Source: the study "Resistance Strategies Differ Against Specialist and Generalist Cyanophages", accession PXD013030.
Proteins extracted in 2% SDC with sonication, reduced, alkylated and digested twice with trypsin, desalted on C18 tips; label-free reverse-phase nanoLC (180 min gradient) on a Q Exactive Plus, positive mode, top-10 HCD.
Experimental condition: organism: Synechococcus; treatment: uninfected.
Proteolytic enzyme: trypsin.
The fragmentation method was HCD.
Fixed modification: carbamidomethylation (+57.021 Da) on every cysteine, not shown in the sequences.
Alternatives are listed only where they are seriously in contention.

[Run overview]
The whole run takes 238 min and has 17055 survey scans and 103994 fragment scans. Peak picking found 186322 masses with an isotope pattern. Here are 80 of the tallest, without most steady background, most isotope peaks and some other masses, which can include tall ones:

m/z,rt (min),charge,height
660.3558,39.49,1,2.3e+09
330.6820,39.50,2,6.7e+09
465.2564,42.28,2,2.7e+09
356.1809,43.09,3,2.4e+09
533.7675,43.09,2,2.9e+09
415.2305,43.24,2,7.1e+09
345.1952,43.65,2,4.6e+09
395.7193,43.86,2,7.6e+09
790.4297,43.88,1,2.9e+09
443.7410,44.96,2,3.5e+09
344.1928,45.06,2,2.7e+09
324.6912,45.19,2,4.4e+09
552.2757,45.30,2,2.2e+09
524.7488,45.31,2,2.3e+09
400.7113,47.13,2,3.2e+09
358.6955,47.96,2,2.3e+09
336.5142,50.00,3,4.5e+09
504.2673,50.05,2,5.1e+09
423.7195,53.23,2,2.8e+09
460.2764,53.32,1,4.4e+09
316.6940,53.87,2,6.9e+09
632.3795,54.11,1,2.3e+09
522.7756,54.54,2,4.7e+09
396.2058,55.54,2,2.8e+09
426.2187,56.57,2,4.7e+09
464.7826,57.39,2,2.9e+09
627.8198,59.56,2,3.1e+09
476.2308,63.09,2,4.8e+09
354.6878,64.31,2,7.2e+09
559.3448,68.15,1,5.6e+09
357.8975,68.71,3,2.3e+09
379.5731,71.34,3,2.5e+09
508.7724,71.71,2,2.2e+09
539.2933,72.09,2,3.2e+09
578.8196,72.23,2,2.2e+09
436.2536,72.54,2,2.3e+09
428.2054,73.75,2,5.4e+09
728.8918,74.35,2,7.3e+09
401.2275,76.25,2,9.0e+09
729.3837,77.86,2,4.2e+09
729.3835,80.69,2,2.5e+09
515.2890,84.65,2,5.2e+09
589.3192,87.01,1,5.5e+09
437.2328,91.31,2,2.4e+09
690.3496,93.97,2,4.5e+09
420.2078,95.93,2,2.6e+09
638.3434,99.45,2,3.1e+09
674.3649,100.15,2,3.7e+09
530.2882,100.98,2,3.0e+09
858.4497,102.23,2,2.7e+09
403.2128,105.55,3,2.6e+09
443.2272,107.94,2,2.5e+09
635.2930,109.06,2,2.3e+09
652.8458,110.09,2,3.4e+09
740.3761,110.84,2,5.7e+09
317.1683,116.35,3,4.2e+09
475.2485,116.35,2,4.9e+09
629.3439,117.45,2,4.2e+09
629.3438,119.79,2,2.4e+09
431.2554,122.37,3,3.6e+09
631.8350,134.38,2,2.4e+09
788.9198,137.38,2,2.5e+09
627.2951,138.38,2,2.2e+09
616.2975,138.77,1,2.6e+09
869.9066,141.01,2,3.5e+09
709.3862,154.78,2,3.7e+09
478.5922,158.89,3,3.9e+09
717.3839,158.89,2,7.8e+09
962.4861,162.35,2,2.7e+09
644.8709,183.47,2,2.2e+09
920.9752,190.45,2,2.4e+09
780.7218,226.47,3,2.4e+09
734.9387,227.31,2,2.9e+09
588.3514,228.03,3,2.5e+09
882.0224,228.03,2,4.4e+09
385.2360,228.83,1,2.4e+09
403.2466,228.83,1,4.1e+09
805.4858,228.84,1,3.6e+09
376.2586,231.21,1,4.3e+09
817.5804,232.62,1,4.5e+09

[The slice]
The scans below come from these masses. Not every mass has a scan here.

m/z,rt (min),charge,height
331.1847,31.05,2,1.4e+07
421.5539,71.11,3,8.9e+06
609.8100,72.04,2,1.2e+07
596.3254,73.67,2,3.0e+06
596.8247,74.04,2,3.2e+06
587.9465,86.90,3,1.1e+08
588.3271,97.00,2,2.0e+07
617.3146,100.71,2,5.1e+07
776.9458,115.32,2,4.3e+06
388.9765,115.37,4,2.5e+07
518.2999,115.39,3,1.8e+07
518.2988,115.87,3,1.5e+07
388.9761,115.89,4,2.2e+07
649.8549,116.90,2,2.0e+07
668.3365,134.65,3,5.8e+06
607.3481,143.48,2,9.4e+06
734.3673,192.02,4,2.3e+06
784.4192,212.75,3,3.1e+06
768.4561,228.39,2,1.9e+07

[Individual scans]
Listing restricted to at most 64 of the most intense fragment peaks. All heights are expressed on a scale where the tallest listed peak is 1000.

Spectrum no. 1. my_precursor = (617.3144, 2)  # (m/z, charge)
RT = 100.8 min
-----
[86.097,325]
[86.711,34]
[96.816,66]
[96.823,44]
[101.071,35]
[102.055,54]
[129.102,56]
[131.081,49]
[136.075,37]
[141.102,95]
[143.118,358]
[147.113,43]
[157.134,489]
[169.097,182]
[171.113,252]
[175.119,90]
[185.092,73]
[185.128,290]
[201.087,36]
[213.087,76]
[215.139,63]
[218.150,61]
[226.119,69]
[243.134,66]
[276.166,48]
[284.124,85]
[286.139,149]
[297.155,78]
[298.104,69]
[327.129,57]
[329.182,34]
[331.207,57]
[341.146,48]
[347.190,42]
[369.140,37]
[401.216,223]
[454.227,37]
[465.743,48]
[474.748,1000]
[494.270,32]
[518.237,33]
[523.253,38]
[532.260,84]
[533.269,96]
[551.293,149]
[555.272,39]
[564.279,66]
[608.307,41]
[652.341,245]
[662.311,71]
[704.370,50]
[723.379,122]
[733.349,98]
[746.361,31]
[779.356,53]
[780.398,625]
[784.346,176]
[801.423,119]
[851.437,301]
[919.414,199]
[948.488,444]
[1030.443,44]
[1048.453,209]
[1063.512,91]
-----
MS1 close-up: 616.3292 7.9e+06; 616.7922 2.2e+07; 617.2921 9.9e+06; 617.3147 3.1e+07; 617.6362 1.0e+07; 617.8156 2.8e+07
Annotation:
- 86.097: immonium L/I
- 136.075: immonium Y
- 141.102: PA-CO internal
- 143.118: a_2
- 169.097: PA internal
- 171.113: b_2
- 175.119: y_1
- 185.092: DP-CO internal
- 213.087: DP internal
- 226.119: PAG internal
- 284.124: DPA internal
- 286.139: b_3
- 297.155: PAGA internal
- 331.207: y_3
- 341.146: DPAG internal
- 454.227: b_5
- 465.743: y_10-H2O^2+
- 474.748: y_10^2+
- 494.270: y_4
- 523.253: y_11-H2O^2+
- 532.260: y_11^2+
- 551.293: y_5
- 564.279: b_7-H2O
- 608.307: precursor-H2O^2+
- 652.341: y_6
- 723.379: y_7
- 780.398: y_8
- 851.437: y_9
- 948.488: y_10
- 1063.512: y_11
Sequences that fit:
* GLDPAGATGYGVR [0.99]
Another precursor seems to contribute: ALEGEAEWEAK (2+, m/z 616.79): y_1 147.113, b_2 185.128, y_2 218.150, y_3 347.190, y_4 533.269, y_5 662.311, y_6 733.349, y_8 919.414, y_9 1048.453

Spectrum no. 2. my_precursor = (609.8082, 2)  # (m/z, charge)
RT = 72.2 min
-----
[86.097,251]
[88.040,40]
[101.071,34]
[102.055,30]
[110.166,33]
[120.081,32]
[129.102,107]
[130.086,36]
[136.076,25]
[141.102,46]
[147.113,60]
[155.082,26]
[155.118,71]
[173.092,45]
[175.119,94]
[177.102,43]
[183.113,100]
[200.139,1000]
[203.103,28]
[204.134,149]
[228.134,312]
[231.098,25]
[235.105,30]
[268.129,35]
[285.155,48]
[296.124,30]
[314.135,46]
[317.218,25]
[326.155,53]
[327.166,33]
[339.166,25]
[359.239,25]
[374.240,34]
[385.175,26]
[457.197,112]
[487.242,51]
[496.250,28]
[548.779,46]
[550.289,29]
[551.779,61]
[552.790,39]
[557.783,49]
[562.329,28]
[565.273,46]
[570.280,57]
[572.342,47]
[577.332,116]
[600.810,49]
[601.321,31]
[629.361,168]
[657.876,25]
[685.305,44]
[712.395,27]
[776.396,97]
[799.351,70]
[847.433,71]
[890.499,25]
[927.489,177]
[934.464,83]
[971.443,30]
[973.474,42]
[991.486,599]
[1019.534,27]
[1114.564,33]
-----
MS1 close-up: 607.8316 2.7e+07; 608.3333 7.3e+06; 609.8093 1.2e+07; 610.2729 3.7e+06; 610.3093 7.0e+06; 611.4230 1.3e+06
Annotation:
- 86.097: immonium L/I
- 129.102: y_1-H2O
- 130.086: y_1-NH3
- 147.113: y_1
- 155.082: GP internal
- 200.139: a_2
- 204.134: y_2
- 228.134: b_2
- 268.129: b_3-NH3
- 285.155: b_3
- 317.218: y_3
- 374.240: y_4
- 487.242: y_11-H2O^2+
- 496.250: y_11^2+
- 552.790: y_12^2+
- 572.342: y_6
- 600.810: precursor-H2O^2+
- 629.361: y_7
- 712.395: y_8-CH4SO
- 776.396: y_8
- 847.433: y_9
- 927.489: y_11-CH4SO
- 934.464: y_10
- 973.474: y_11-H2O
- 991.486: y_11
Sequences that fit:
* NIGSAM[+15.9949]GPTGLGK [0.99]

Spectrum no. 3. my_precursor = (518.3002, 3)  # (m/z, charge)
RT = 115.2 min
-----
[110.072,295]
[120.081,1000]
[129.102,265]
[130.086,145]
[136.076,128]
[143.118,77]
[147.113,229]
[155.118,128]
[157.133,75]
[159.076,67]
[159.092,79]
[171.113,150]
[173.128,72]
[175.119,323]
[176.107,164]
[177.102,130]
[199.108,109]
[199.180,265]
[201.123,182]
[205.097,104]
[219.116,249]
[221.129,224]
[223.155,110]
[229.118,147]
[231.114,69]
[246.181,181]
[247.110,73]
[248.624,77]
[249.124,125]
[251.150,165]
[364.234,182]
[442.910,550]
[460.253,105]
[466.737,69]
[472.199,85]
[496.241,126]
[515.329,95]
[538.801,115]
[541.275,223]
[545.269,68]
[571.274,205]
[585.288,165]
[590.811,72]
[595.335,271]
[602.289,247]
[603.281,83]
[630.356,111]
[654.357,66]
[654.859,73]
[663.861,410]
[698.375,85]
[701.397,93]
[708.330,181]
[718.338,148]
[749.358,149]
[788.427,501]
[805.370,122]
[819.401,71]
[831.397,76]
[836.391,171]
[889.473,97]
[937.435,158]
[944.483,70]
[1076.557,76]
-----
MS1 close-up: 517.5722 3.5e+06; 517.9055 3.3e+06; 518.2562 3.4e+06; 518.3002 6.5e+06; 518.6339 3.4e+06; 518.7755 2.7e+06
Annotation:
- 110.072: immonium H
- 129.102: y_1-H2O
- 130.086: y_1-NH3
- 136.076: immonium Y
- 147.113: y_1
- 199.180: a_2
- 246.181: y_2
- 364.234: b_3
- 442.910: y_11^3+
- 595.335: y_10^2+
- 654.357: b_11^2+
- 654.859: y_11-H2O^2+
- 663.861: y_11^2+
Sequences that fit:
* LIHLIYRPDGEVK [0.90]

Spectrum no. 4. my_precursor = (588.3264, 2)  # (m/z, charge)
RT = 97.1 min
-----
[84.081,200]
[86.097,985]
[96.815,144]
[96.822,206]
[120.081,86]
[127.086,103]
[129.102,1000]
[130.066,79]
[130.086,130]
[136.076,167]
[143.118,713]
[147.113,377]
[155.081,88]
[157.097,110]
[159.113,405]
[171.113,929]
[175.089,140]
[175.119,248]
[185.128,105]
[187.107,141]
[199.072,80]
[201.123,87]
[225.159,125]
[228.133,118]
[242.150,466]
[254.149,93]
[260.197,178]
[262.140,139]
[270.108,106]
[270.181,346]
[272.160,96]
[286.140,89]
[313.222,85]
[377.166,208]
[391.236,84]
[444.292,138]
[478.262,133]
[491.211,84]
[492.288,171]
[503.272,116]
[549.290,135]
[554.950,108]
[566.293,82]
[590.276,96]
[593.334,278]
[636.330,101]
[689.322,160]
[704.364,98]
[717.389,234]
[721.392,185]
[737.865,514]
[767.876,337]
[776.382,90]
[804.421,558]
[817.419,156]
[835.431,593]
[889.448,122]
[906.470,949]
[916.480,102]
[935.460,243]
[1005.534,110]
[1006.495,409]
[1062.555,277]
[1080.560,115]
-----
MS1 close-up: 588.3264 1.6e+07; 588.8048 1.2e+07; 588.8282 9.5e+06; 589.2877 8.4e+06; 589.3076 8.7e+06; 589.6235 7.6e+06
Annotation:
- 84.081: immonium K-NH3
- 86.097: immonium L/I
- 129.102: y_1-H2O
- 130.086: y_1-NH3
- 143.118: a_2
- 147.113: y_1
- 157.097: GV internal
- 171.113: b_2
- 228.133: GVA internal
- 260.197: y_2
- 270.181: b_3
- 391.236: y_3
- 492.288: y_4
- 503.272: y_9^2+
- 566.293: b_6-NH3
- 593.334: y_5
- 704.364: y_6-NH3
- 721.392: y_6
- 817.419: y_7-H2O
- 835.431: y_7
- 889.448: y_8-NH3
- 906.470: y_8
- 1005.534: y_9
- 1062.555: y_10
Sequences that fit:
* LGVANQTTMLK [0.99]
Another precursor seems to contribute: AVAMSGTDGLVR (2+, m/z 588.81): y_1 175.119, b_3 242.150, y_4 444.292, y_7 717.389, y_8 804.421, y_9 935.460, y_10 1006.495

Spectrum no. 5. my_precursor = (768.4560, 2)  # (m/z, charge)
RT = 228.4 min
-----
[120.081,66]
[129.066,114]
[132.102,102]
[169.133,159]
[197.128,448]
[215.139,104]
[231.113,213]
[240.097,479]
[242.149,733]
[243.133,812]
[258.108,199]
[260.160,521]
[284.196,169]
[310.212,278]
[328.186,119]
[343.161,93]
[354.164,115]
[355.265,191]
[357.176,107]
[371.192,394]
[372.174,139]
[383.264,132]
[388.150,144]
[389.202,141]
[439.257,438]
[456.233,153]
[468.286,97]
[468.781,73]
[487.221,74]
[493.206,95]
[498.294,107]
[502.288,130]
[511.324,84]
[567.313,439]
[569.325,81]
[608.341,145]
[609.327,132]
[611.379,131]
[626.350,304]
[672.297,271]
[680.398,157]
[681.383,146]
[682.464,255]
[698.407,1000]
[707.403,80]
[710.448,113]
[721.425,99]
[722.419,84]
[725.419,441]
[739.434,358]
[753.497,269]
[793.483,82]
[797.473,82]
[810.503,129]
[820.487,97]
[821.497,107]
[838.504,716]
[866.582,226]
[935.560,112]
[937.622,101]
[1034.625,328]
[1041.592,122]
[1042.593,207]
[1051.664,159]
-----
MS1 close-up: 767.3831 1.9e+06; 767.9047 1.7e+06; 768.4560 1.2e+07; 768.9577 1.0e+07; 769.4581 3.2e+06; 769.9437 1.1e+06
Annotation:
- 132.102: y_1
- 169.133: VP-CO internal
- 197.128: VP internal
- 240.097: EQ-H2O internal
- 242.149: y_2-H2O
- 243.133: y_2-NH3
- 258.108: EQ internal
- 260.160: y_2
- 284.196: b_3
- 310.212: LVP internal
- 328.186: DLV internal
- 343.161: VQD internal
- 357.176: QDL internal
- 371.192: y_3-H2O
- 372.174: y_3-NH3
- 383.264: b_4
- 389.202: y_3
- 439.257: PVLE internal
- 502.288: y_4
- 511.324: b_5
- 567.313: PVLEQ internal
- 608.341: b_6-H2O
- 609.327: b_6-NH3
- 626.350: b_6
- 680.398: y_6-H2O
- 681.383: y_6-NH3
- 698.407: y_6
- 721.425: b_7-H2O
- 739.434: b_7
- 797.473: y_7
- 810.503: a_8
- 820.487: b_8-H2O
- 838.504: b_8
- 935.560: b_9
- 1034.625: b_10
Sequences that fit:
* IGLVQDLVPVLEQI [0.99]

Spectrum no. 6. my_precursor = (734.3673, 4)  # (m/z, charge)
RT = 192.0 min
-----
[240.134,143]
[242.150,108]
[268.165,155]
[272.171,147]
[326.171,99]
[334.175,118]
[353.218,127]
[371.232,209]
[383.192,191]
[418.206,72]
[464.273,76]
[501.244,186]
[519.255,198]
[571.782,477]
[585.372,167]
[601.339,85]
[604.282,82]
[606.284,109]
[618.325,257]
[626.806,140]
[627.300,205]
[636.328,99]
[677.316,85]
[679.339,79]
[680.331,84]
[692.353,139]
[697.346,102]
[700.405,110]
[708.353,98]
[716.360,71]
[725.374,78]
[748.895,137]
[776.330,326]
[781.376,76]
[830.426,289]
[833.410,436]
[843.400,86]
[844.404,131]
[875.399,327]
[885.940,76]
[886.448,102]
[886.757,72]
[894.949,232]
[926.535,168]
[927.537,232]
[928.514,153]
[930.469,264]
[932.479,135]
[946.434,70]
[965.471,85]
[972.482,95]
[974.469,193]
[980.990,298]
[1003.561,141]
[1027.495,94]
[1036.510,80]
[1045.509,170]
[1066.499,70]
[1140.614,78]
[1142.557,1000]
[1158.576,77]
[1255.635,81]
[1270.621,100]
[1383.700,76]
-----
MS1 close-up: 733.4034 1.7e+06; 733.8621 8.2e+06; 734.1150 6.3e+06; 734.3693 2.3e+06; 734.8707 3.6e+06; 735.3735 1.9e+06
Annotation:
- 240.134: b_2-H2O
- 272.171: y_2
- 326.171: LPD internal
- 353.218: b_3-H2O
- 371.232: b_3
- 585.372: y_5
- 679.339: b_6-H2O
- 680.331: b_6-NH3
- 692.353: y_12^2+
- 697.346: b_6
- 700.405: y_6
- 748.895: y_13^2+
- 830.426: y_14^2+
- 885.940: y_15-H2O^2+
- 886.448: y_15-H2O^2+ M+1
- 894.949: y_15^2+
- 928.514: y_8-H2O
- 930.469: y_16^2+
- 972.482: b_8
- 980.990: y_17^2+
- 1003.561: y_9
- 1036.510: y_18-NH3^2+
- 1140.614: y_10
- 1255.635: y_11
- 1383.700: y_12
Sequences that fit:
* EKLPDNFQTAEYLQDHGFVDTIVPR at M+2 [0.98]

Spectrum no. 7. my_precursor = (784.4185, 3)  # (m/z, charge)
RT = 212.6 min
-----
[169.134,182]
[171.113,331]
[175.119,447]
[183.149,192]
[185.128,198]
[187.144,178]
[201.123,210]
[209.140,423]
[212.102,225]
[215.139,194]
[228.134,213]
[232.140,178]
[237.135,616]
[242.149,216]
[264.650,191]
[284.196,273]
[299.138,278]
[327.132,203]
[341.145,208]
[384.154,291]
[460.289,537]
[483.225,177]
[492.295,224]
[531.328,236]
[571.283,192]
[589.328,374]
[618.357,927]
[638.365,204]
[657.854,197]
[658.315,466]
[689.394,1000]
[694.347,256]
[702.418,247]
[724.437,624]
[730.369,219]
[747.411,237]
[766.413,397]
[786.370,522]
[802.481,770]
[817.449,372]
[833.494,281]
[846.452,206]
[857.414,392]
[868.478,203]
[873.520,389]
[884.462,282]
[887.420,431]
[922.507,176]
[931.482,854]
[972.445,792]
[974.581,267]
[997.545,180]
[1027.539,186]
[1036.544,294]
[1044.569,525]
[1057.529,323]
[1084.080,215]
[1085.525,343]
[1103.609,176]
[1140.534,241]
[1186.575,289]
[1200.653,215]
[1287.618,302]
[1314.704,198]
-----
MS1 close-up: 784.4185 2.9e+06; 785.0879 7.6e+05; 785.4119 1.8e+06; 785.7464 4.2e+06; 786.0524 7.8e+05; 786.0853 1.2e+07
Annotation:
- 175.119: y_1
- 228.134: GLG internal
- 284.196: LGL internal
- 299.138: a_2
- 327.132: b_2
- 341.145: PNE internal
- 384.154: b_3
- 460.289: y_4
- 483.225: b_4
- 531.328: y_5
- 618.357: y_6
- 657.854: y_13^2+
- 689.394: y_7
- 766.413: b_7
- 802.481: y_8
- 873.520: y_9
- 922.507: b_9
- 1036.544: b_10
- 1103.609: y_11
- 1314.704: y_13
Sequences that fit:
* YYGVLGLGVNPNETALASAALTR at M+1 [0.99]

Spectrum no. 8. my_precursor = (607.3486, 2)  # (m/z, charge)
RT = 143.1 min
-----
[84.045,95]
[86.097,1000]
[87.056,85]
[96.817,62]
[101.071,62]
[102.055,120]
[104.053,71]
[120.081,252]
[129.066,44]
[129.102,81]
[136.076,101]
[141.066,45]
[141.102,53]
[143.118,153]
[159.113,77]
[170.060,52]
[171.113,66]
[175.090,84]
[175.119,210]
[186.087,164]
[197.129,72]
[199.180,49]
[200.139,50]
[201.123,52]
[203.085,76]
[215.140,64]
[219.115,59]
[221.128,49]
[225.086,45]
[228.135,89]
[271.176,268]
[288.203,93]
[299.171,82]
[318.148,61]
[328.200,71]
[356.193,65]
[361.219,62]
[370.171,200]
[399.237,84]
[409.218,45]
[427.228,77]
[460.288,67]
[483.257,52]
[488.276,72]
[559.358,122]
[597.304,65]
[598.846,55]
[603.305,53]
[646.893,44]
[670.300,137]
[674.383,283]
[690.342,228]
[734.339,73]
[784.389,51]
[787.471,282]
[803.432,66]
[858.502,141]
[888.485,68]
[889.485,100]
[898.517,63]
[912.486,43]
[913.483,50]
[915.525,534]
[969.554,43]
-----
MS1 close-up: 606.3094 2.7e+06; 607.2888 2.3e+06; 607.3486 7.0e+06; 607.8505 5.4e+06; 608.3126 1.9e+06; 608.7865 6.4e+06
Annotation:
- 86.097: immonium L/I
- 101.071: a_2
- 129.066: b_2
- 143.118: GL-CO internal
- 171.113: GL internal
- 175.119: y_1
- 186.087: b_3
- 228.135: GGL internal
- 271.176: a_4
- 299.171: b_4
- 328.200: a_5
- 356.193: b_5
- 361.219: y_3
- 399.237: a_6
- 409.218: b_6-H2O
- 427.228: b_6
- 460.288: y_4
- 559.358: y_5
- 674.383: y_6
- 787.471: y_7
- 858.502: y_8
- 915.525: y_9
Sequences that fit:
* AGGLGAIDVVSVR [0.99]

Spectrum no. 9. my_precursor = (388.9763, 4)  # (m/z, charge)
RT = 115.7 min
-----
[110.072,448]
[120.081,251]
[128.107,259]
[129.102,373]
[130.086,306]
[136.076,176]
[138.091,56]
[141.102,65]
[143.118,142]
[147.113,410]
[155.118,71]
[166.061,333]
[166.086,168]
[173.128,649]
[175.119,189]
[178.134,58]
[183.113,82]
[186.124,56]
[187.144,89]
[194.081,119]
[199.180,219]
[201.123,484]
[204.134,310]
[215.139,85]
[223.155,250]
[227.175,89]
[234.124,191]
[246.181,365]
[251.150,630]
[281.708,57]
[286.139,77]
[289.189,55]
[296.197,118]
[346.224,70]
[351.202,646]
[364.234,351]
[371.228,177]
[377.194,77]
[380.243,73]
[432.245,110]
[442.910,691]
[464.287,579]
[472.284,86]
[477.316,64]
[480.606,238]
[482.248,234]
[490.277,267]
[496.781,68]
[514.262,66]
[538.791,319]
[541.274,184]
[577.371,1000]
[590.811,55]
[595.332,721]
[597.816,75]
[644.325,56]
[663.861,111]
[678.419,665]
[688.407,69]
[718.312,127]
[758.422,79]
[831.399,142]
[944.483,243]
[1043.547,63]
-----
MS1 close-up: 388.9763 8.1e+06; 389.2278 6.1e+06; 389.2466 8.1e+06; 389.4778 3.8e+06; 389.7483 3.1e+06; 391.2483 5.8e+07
Same neutral mass as scan 3, at another charge. Shared peaks include scan 3's b_3, y_1, y_2, y_10^2+, y_11^2+ and y_11^3+.
Annotation:
- 110.072: immonium H
- 129.102: y_1-H2O
- 130.086: y_1-NH3
- 136.076: immonium Y
- 147.113: y_1
- 199.180: a_2
- 227.175: b_2
- 246.181: y_2
- 286.139: GEV internal
- 346.224: b_3-H2O
- 364.234: b_3
- 432.245: y_4
- 442.910: y_11^3+
- 477.316: b_4
- 480.606: y_12^3+
- 482.248: y_8^2+
- 538.791: y_9^2+
- 595.332: y_10^2+
- 644.325: y_6
- 663.861: y_11^2+
Sequences that fit:
* LIHLIYRPDGEVK [0.99]

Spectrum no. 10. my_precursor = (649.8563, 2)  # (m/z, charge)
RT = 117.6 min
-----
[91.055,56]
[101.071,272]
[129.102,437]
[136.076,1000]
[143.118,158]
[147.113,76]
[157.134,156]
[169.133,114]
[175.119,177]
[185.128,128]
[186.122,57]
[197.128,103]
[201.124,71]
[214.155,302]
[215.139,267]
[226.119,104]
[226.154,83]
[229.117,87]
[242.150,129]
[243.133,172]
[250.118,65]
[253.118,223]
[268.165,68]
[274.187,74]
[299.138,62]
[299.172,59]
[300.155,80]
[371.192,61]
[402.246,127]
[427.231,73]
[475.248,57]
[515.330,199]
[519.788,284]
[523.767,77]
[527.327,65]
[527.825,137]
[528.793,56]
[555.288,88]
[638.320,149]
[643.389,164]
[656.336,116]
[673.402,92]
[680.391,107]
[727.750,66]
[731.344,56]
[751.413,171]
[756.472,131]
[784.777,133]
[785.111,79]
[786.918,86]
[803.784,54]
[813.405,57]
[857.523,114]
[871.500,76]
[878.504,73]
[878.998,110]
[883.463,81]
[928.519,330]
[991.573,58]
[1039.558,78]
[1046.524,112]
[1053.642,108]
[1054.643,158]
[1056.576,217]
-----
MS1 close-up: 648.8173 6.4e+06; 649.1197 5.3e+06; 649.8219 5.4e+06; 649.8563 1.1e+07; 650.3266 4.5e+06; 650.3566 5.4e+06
Annotation:
- 101.071: immonium Q
- 175.119: y_1
- 215.139: a_2
- 243.133: b_2
- 274.187: y_2
- 371.192: b_3
- 402.246: y_3
- 515.330: y_4
- 519.788: y_9-H2O^2+
- 528.793: y_9^2+
- 638.320: b_6-H2O
- 643.389: y_5
- 756.472: y_6
- 871.500: y_7
- 928.519: y_8
- 1039.558: y_9-NH3
- 1056.576: y_9
Sequences that fit:
* LEQGDLQLQVR [0.99]

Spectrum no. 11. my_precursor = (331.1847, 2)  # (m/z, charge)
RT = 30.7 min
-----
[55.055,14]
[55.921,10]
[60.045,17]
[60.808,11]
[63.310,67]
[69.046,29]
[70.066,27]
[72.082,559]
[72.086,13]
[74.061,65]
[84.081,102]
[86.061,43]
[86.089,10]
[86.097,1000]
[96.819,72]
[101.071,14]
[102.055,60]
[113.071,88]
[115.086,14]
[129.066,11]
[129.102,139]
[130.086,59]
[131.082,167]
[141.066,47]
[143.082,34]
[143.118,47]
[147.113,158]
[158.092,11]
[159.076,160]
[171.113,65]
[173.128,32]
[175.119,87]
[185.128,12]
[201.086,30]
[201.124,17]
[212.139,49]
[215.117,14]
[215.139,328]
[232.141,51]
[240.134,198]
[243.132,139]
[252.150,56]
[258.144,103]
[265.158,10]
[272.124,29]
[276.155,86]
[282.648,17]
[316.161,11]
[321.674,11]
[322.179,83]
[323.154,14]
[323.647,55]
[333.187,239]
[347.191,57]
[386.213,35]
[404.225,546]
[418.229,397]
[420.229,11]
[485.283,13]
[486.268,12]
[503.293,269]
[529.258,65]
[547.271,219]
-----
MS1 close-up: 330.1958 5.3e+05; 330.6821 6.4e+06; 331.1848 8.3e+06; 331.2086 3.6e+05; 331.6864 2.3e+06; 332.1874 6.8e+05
Annotation:
- 72.082: immonium V
- 74.061: immonium T
- 131.082: a_2
- 141.066: b_2-H2O
- 143.118: VA-CO internal
- 158.092: y_1-NH3
- 159.076: b_2
- 171.113: VA internal
- 173.128: TV-CO internal
- 175.119: y_1
- 201.124: TV internal
- 232.141: y_2
- 240.134: b_3-H2O
- 252.150: y_5^2+
- 258.144: b_3
- 316.161: y_3-NH3
- 322.179: precursor-H2O^2+
- 333.187: y_3
- 386.213: y_4-H2O
- 404.225: y_4
- 485.283: y_5-H2O
- 486.268: y_5-NH3
- 503.293: y_5
Sequences that fit:
* GTVATGR [0.99]

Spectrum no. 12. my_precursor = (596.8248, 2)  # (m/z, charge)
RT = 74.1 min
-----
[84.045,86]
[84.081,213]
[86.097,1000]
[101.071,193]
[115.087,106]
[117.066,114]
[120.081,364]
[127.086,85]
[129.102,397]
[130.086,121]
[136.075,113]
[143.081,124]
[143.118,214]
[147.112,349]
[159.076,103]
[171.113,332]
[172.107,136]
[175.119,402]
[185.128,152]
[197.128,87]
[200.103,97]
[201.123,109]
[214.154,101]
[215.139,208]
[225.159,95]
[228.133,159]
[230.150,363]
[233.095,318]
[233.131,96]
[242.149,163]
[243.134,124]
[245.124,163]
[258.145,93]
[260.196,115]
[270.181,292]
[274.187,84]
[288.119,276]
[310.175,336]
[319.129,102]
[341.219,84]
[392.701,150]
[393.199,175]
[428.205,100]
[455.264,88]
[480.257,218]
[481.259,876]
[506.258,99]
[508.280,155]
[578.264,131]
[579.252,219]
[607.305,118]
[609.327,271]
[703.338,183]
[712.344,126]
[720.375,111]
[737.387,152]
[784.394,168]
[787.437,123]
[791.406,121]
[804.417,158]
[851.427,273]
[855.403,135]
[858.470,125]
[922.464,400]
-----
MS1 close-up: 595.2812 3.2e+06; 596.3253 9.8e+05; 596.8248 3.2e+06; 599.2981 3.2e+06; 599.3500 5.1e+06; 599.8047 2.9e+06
Annotation:
- 84.045: immonium Q-NH3
- 84.081: immonium K-NH3
- 86.097: immonium L/I
- 101.071: immonium Q
- 129.102: y_1-H2O
- 130.086: y_1-NH3
- 143.118: a_2
- 147.112: y_1
- 171.113: b_2
- 228.133: GVA internal
- 260.196: y_2
- 270.181: b_3
- 341.219: b_4
- 455.264: b_5
- 508.280: y_4
- 609.327: y_5
- 737.387: y_6
- 851.427: y_7
- 858.470: y_8-CH4SO
- 922.464: y_8
Sequences that fit:
* LGVANQTTM[+15.9949]LK at M+1 [0.99]

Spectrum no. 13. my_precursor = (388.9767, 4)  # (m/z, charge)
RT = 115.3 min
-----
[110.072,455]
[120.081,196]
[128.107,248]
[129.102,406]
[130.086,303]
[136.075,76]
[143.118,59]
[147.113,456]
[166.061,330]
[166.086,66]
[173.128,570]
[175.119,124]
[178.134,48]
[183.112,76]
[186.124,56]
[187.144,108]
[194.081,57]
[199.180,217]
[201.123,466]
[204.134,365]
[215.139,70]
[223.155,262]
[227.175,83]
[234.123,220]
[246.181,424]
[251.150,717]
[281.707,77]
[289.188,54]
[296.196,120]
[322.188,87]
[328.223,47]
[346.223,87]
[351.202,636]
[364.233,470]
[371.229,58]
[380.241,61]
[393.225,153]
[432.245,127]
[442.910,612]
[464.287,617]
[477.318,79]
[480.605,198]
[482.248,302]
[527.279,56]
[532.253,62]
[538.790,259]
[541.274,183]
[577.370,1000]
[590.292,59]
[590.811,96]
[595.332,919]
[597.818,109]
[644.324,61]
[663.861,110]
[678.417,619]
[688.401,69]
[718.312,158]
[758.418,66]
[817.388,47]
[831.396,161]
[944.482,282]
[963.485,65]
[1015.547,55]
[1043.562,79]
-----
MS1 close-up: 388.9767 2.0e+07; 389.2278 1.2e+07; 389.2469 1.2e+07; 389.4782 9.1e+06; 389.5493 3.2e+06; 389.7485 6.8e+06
The same neutral mass as scan 3, at another charge and at about the same time. Recurring here: that scan's b_3, y_1, y_2, y_10^2+, y_11^2+ and y_11^3+.
Annotation:
- 110.072: immonium H
- 129.102: y_1-H2O
- 130.086: y_1-NH3
- 136.075: immonium Y
- 147.113: y_1
- 199.180: a_2
- 227.175: b_2
- 246.181: y_2
- 346.223: b_3-H2O
- 364.233: b_3
- 432.245: y_4
- 442.910: y_11^3+
- 477.318: b_4
- 480.605: y_12^3+
- 482.248: y_8^2+
- 532.253: YRPD internal
- 538.790: y_9^2+
- 595.332: y_10^2+
- 644.324: y_6
- 663.861: y_11^2+
- 963.485: y_8
Sequences that fit:
* LIHLIYRPDGEVK [0.99]

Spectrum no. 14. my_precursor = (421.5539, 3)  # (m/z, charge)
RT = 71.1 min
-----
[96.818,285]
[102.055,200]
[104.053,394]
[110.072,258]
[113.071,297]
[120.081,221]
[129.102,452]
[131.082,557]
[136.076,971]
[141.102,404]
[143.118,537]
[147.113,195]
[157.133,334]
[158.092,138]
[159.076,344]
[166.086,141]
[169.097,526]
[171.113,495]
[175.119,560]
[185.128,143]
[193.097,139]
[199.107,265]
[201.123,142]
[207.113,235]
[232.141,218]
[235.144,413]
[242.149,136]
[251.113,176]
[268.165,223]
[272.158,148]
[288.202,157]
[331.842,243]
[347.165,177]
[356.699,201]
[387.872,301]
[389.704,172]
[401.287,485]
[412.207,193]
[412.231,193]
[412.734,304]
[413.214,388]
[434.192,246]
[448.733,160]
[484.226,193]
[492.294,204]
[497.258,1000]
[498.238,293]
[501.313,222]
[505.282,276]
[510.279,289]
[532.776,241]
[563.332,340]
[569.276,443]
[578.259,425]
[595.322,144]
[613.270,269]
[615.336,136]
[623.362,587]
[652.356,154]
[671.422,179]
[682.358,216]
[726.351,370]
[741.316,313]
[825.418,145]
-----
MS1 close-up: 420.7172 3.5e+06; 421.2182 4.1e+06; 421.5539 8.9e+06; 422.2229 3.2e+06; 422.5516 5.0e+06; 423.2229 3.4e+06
Annotation:
- 102.055: immonium E
- 110.072: immonium H
- 158.092: y_1-NH3
- 171.113: a_2
- 175.119: y_1
- 199.107: b_2
- 232.141: y_2
- 242.149: a_3
- 268.165: PAV internal
- 331.842: y_9^3+
- 347.165: y_3
- 387.872: y_11^3+
- 413.214: y_7^2+
- 448.733: y_8^2+
- 484.226: y_4
- 497.258: y_9^2+
- 532.776: y_10^2+
- 613.270: y_5
- 726.351: y_6
- 825.418: y_7
Sequences that fit:
* TPAPAVLEHDGR [0.99]

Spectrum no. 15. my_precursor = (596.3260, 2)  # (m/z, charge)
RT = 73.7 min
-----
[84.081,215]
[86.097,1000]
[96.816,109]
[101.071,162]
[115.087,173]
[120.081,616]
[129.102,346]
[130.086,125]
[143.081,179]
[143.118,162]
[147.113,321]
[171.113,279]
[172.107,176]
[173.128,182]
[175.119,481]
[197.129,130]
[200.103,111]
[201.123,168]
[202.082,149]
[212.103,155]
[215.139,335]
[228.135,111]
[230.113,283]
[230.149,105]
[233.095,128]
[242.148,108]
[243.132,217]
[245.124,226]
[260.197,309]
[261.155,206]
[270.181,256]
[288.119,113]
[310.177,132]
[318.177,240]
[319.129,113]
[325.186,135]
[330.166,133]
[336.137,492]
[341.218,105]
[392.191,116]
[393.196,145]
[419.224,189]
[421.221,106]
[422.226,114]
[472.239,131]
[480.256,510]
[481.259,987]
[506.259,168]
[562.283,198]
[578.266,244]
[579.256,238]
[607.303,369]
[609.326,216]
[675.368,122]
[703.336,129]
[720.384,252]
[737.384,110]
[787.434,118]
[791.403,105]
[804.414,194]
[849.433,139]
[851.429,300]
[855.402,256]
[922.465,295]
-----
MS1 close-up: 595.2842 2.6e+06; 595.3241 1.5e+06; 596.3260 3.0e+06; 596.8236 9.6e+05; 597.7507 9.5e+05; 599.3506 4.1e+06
Compared with scan 4, the neutral mass is about 16.00 Da heavier. Shared peaks include scan 4's b_2, b_3, y_1 and y_2. Moved by the same mass: scan 4's y_5 to 609.326, y_6 to 737.384, y_7 to 851.429, y_8 to 922.465.
Annotation:
- 84.081: immonium K-NH3
- 86.097: immonium L/I
- 101.071: immonium Q
- 129.102: y_1-H2O
- 130.086: y_1-NH3
- 143.118: a_2
- 147.113: y_1
- 171.113: b_2
- 228.135: GVA internal
- 260.197: y_2
- 270.181: b_3
- 341.218: b_4
- 609.326: y_5
- 737.384: y_6
- 787.434: y_7-CH4SO
- 851.429: y_7
- 922.465: y_8
Sequences that fit:
* LGVANQTTM[+15.9949]LK [0.99]

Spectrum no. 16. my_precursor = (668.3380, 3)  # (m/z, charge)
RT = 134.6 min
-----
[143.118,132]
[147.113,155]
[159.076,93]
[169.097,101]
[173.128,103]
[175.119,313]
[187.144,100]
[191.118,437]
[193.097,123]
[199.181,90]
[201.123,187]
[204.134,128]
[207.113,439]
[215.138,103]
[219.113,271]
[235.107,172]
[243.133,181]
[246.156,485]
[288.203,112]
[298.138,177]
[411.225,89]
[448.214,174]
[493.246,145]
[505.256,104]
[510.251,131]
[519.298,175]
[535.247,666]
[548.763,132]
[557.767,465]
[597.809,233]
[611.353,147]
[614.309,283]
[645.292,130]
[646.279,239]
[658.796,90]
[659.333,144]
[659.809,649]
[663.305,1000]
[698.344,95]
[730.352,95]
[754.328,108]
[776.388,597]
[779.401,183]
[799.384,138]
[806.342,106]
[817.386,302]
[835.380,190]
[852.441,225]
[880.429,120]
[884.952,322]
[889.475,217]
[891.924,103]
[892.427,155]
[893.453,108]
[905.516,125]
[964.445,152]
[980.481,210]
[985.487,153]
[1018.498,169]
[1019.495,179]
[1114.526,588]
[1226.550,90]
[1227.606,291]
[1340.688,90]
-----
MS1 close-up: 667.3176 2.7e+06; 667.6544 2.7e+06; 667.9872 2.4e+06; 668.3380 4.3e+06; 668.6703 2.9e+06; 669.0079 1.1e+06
Annotation:
- 159.076: AS internal
- 169.097: PA internal
- 175.119: y_1
- 207.113: a_2
- 215.138: EL-CO internal
- 235.107: b_2
- 243.133: EL internal
- 246.156: y_2
- 298.138: PAE internal
- 411.225: PAEL internal
- 448.214: y_4
- 493.246: b_11^2+
- 505.256: b_5
- 535.247: y_5
- 548.763: b_12-H2O^2+
- 557.767: b_12^2+
- 614.309: b_13^2+
- 645.292: y_6-H2O
- 646.279: y_6-NH3
- 663.305: y_6
- 776.388: y_7
- 799.384: b_9-H2O
- 884.952: y_18^2+
- 889.475: y_8
- 985.487: b_11
- 1114.526: b_12
- 1227.606: b_13
- 1340.688: b_14
Sequences that fit:
* SFGGRPGASPAELLQSSDAR [0.99]

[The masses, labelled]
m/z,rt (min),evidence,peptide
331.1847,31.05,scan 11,GTVATGR
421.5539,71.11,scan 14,TPAPAVLEHDGR
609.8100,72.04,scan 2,NIGSAM[+15.9949]GPTGLGK
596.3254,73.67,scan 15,LGVANQTTM[+15.9949]LK
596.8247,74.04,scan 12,LGVANQTTM[+15.9949]LK at M+1
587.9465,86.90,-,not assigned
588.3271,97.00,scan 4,LGVANQTTMLK
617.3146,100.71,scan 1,GLDPAGATGYGVR
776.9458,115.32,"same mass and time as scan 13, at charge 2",LIHLIYRPDGEVK
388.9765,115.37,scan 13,LIHLIYRPDGEVK
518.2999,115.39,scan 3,LIHLIYRPDGEVK
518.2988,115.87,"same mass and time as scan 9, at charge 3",LIHLIYRPDGEVK
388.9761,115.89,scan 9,LIHLIYRPDGEVK
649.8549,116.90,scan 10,LEQGDLQLQVR
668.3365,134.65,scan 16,SFGGRPGASPAELLQSSDAR
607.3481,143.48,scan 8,AGGLGAIDVVSVR
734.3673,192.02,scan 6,EKLPDNFQTAEYLQDHGFVDTIVPR at M+2
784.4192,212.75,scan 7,YYGVLGLGVNPNETALASAALTR at M+1
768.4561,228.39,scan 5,IGLVQDLVPVLEQI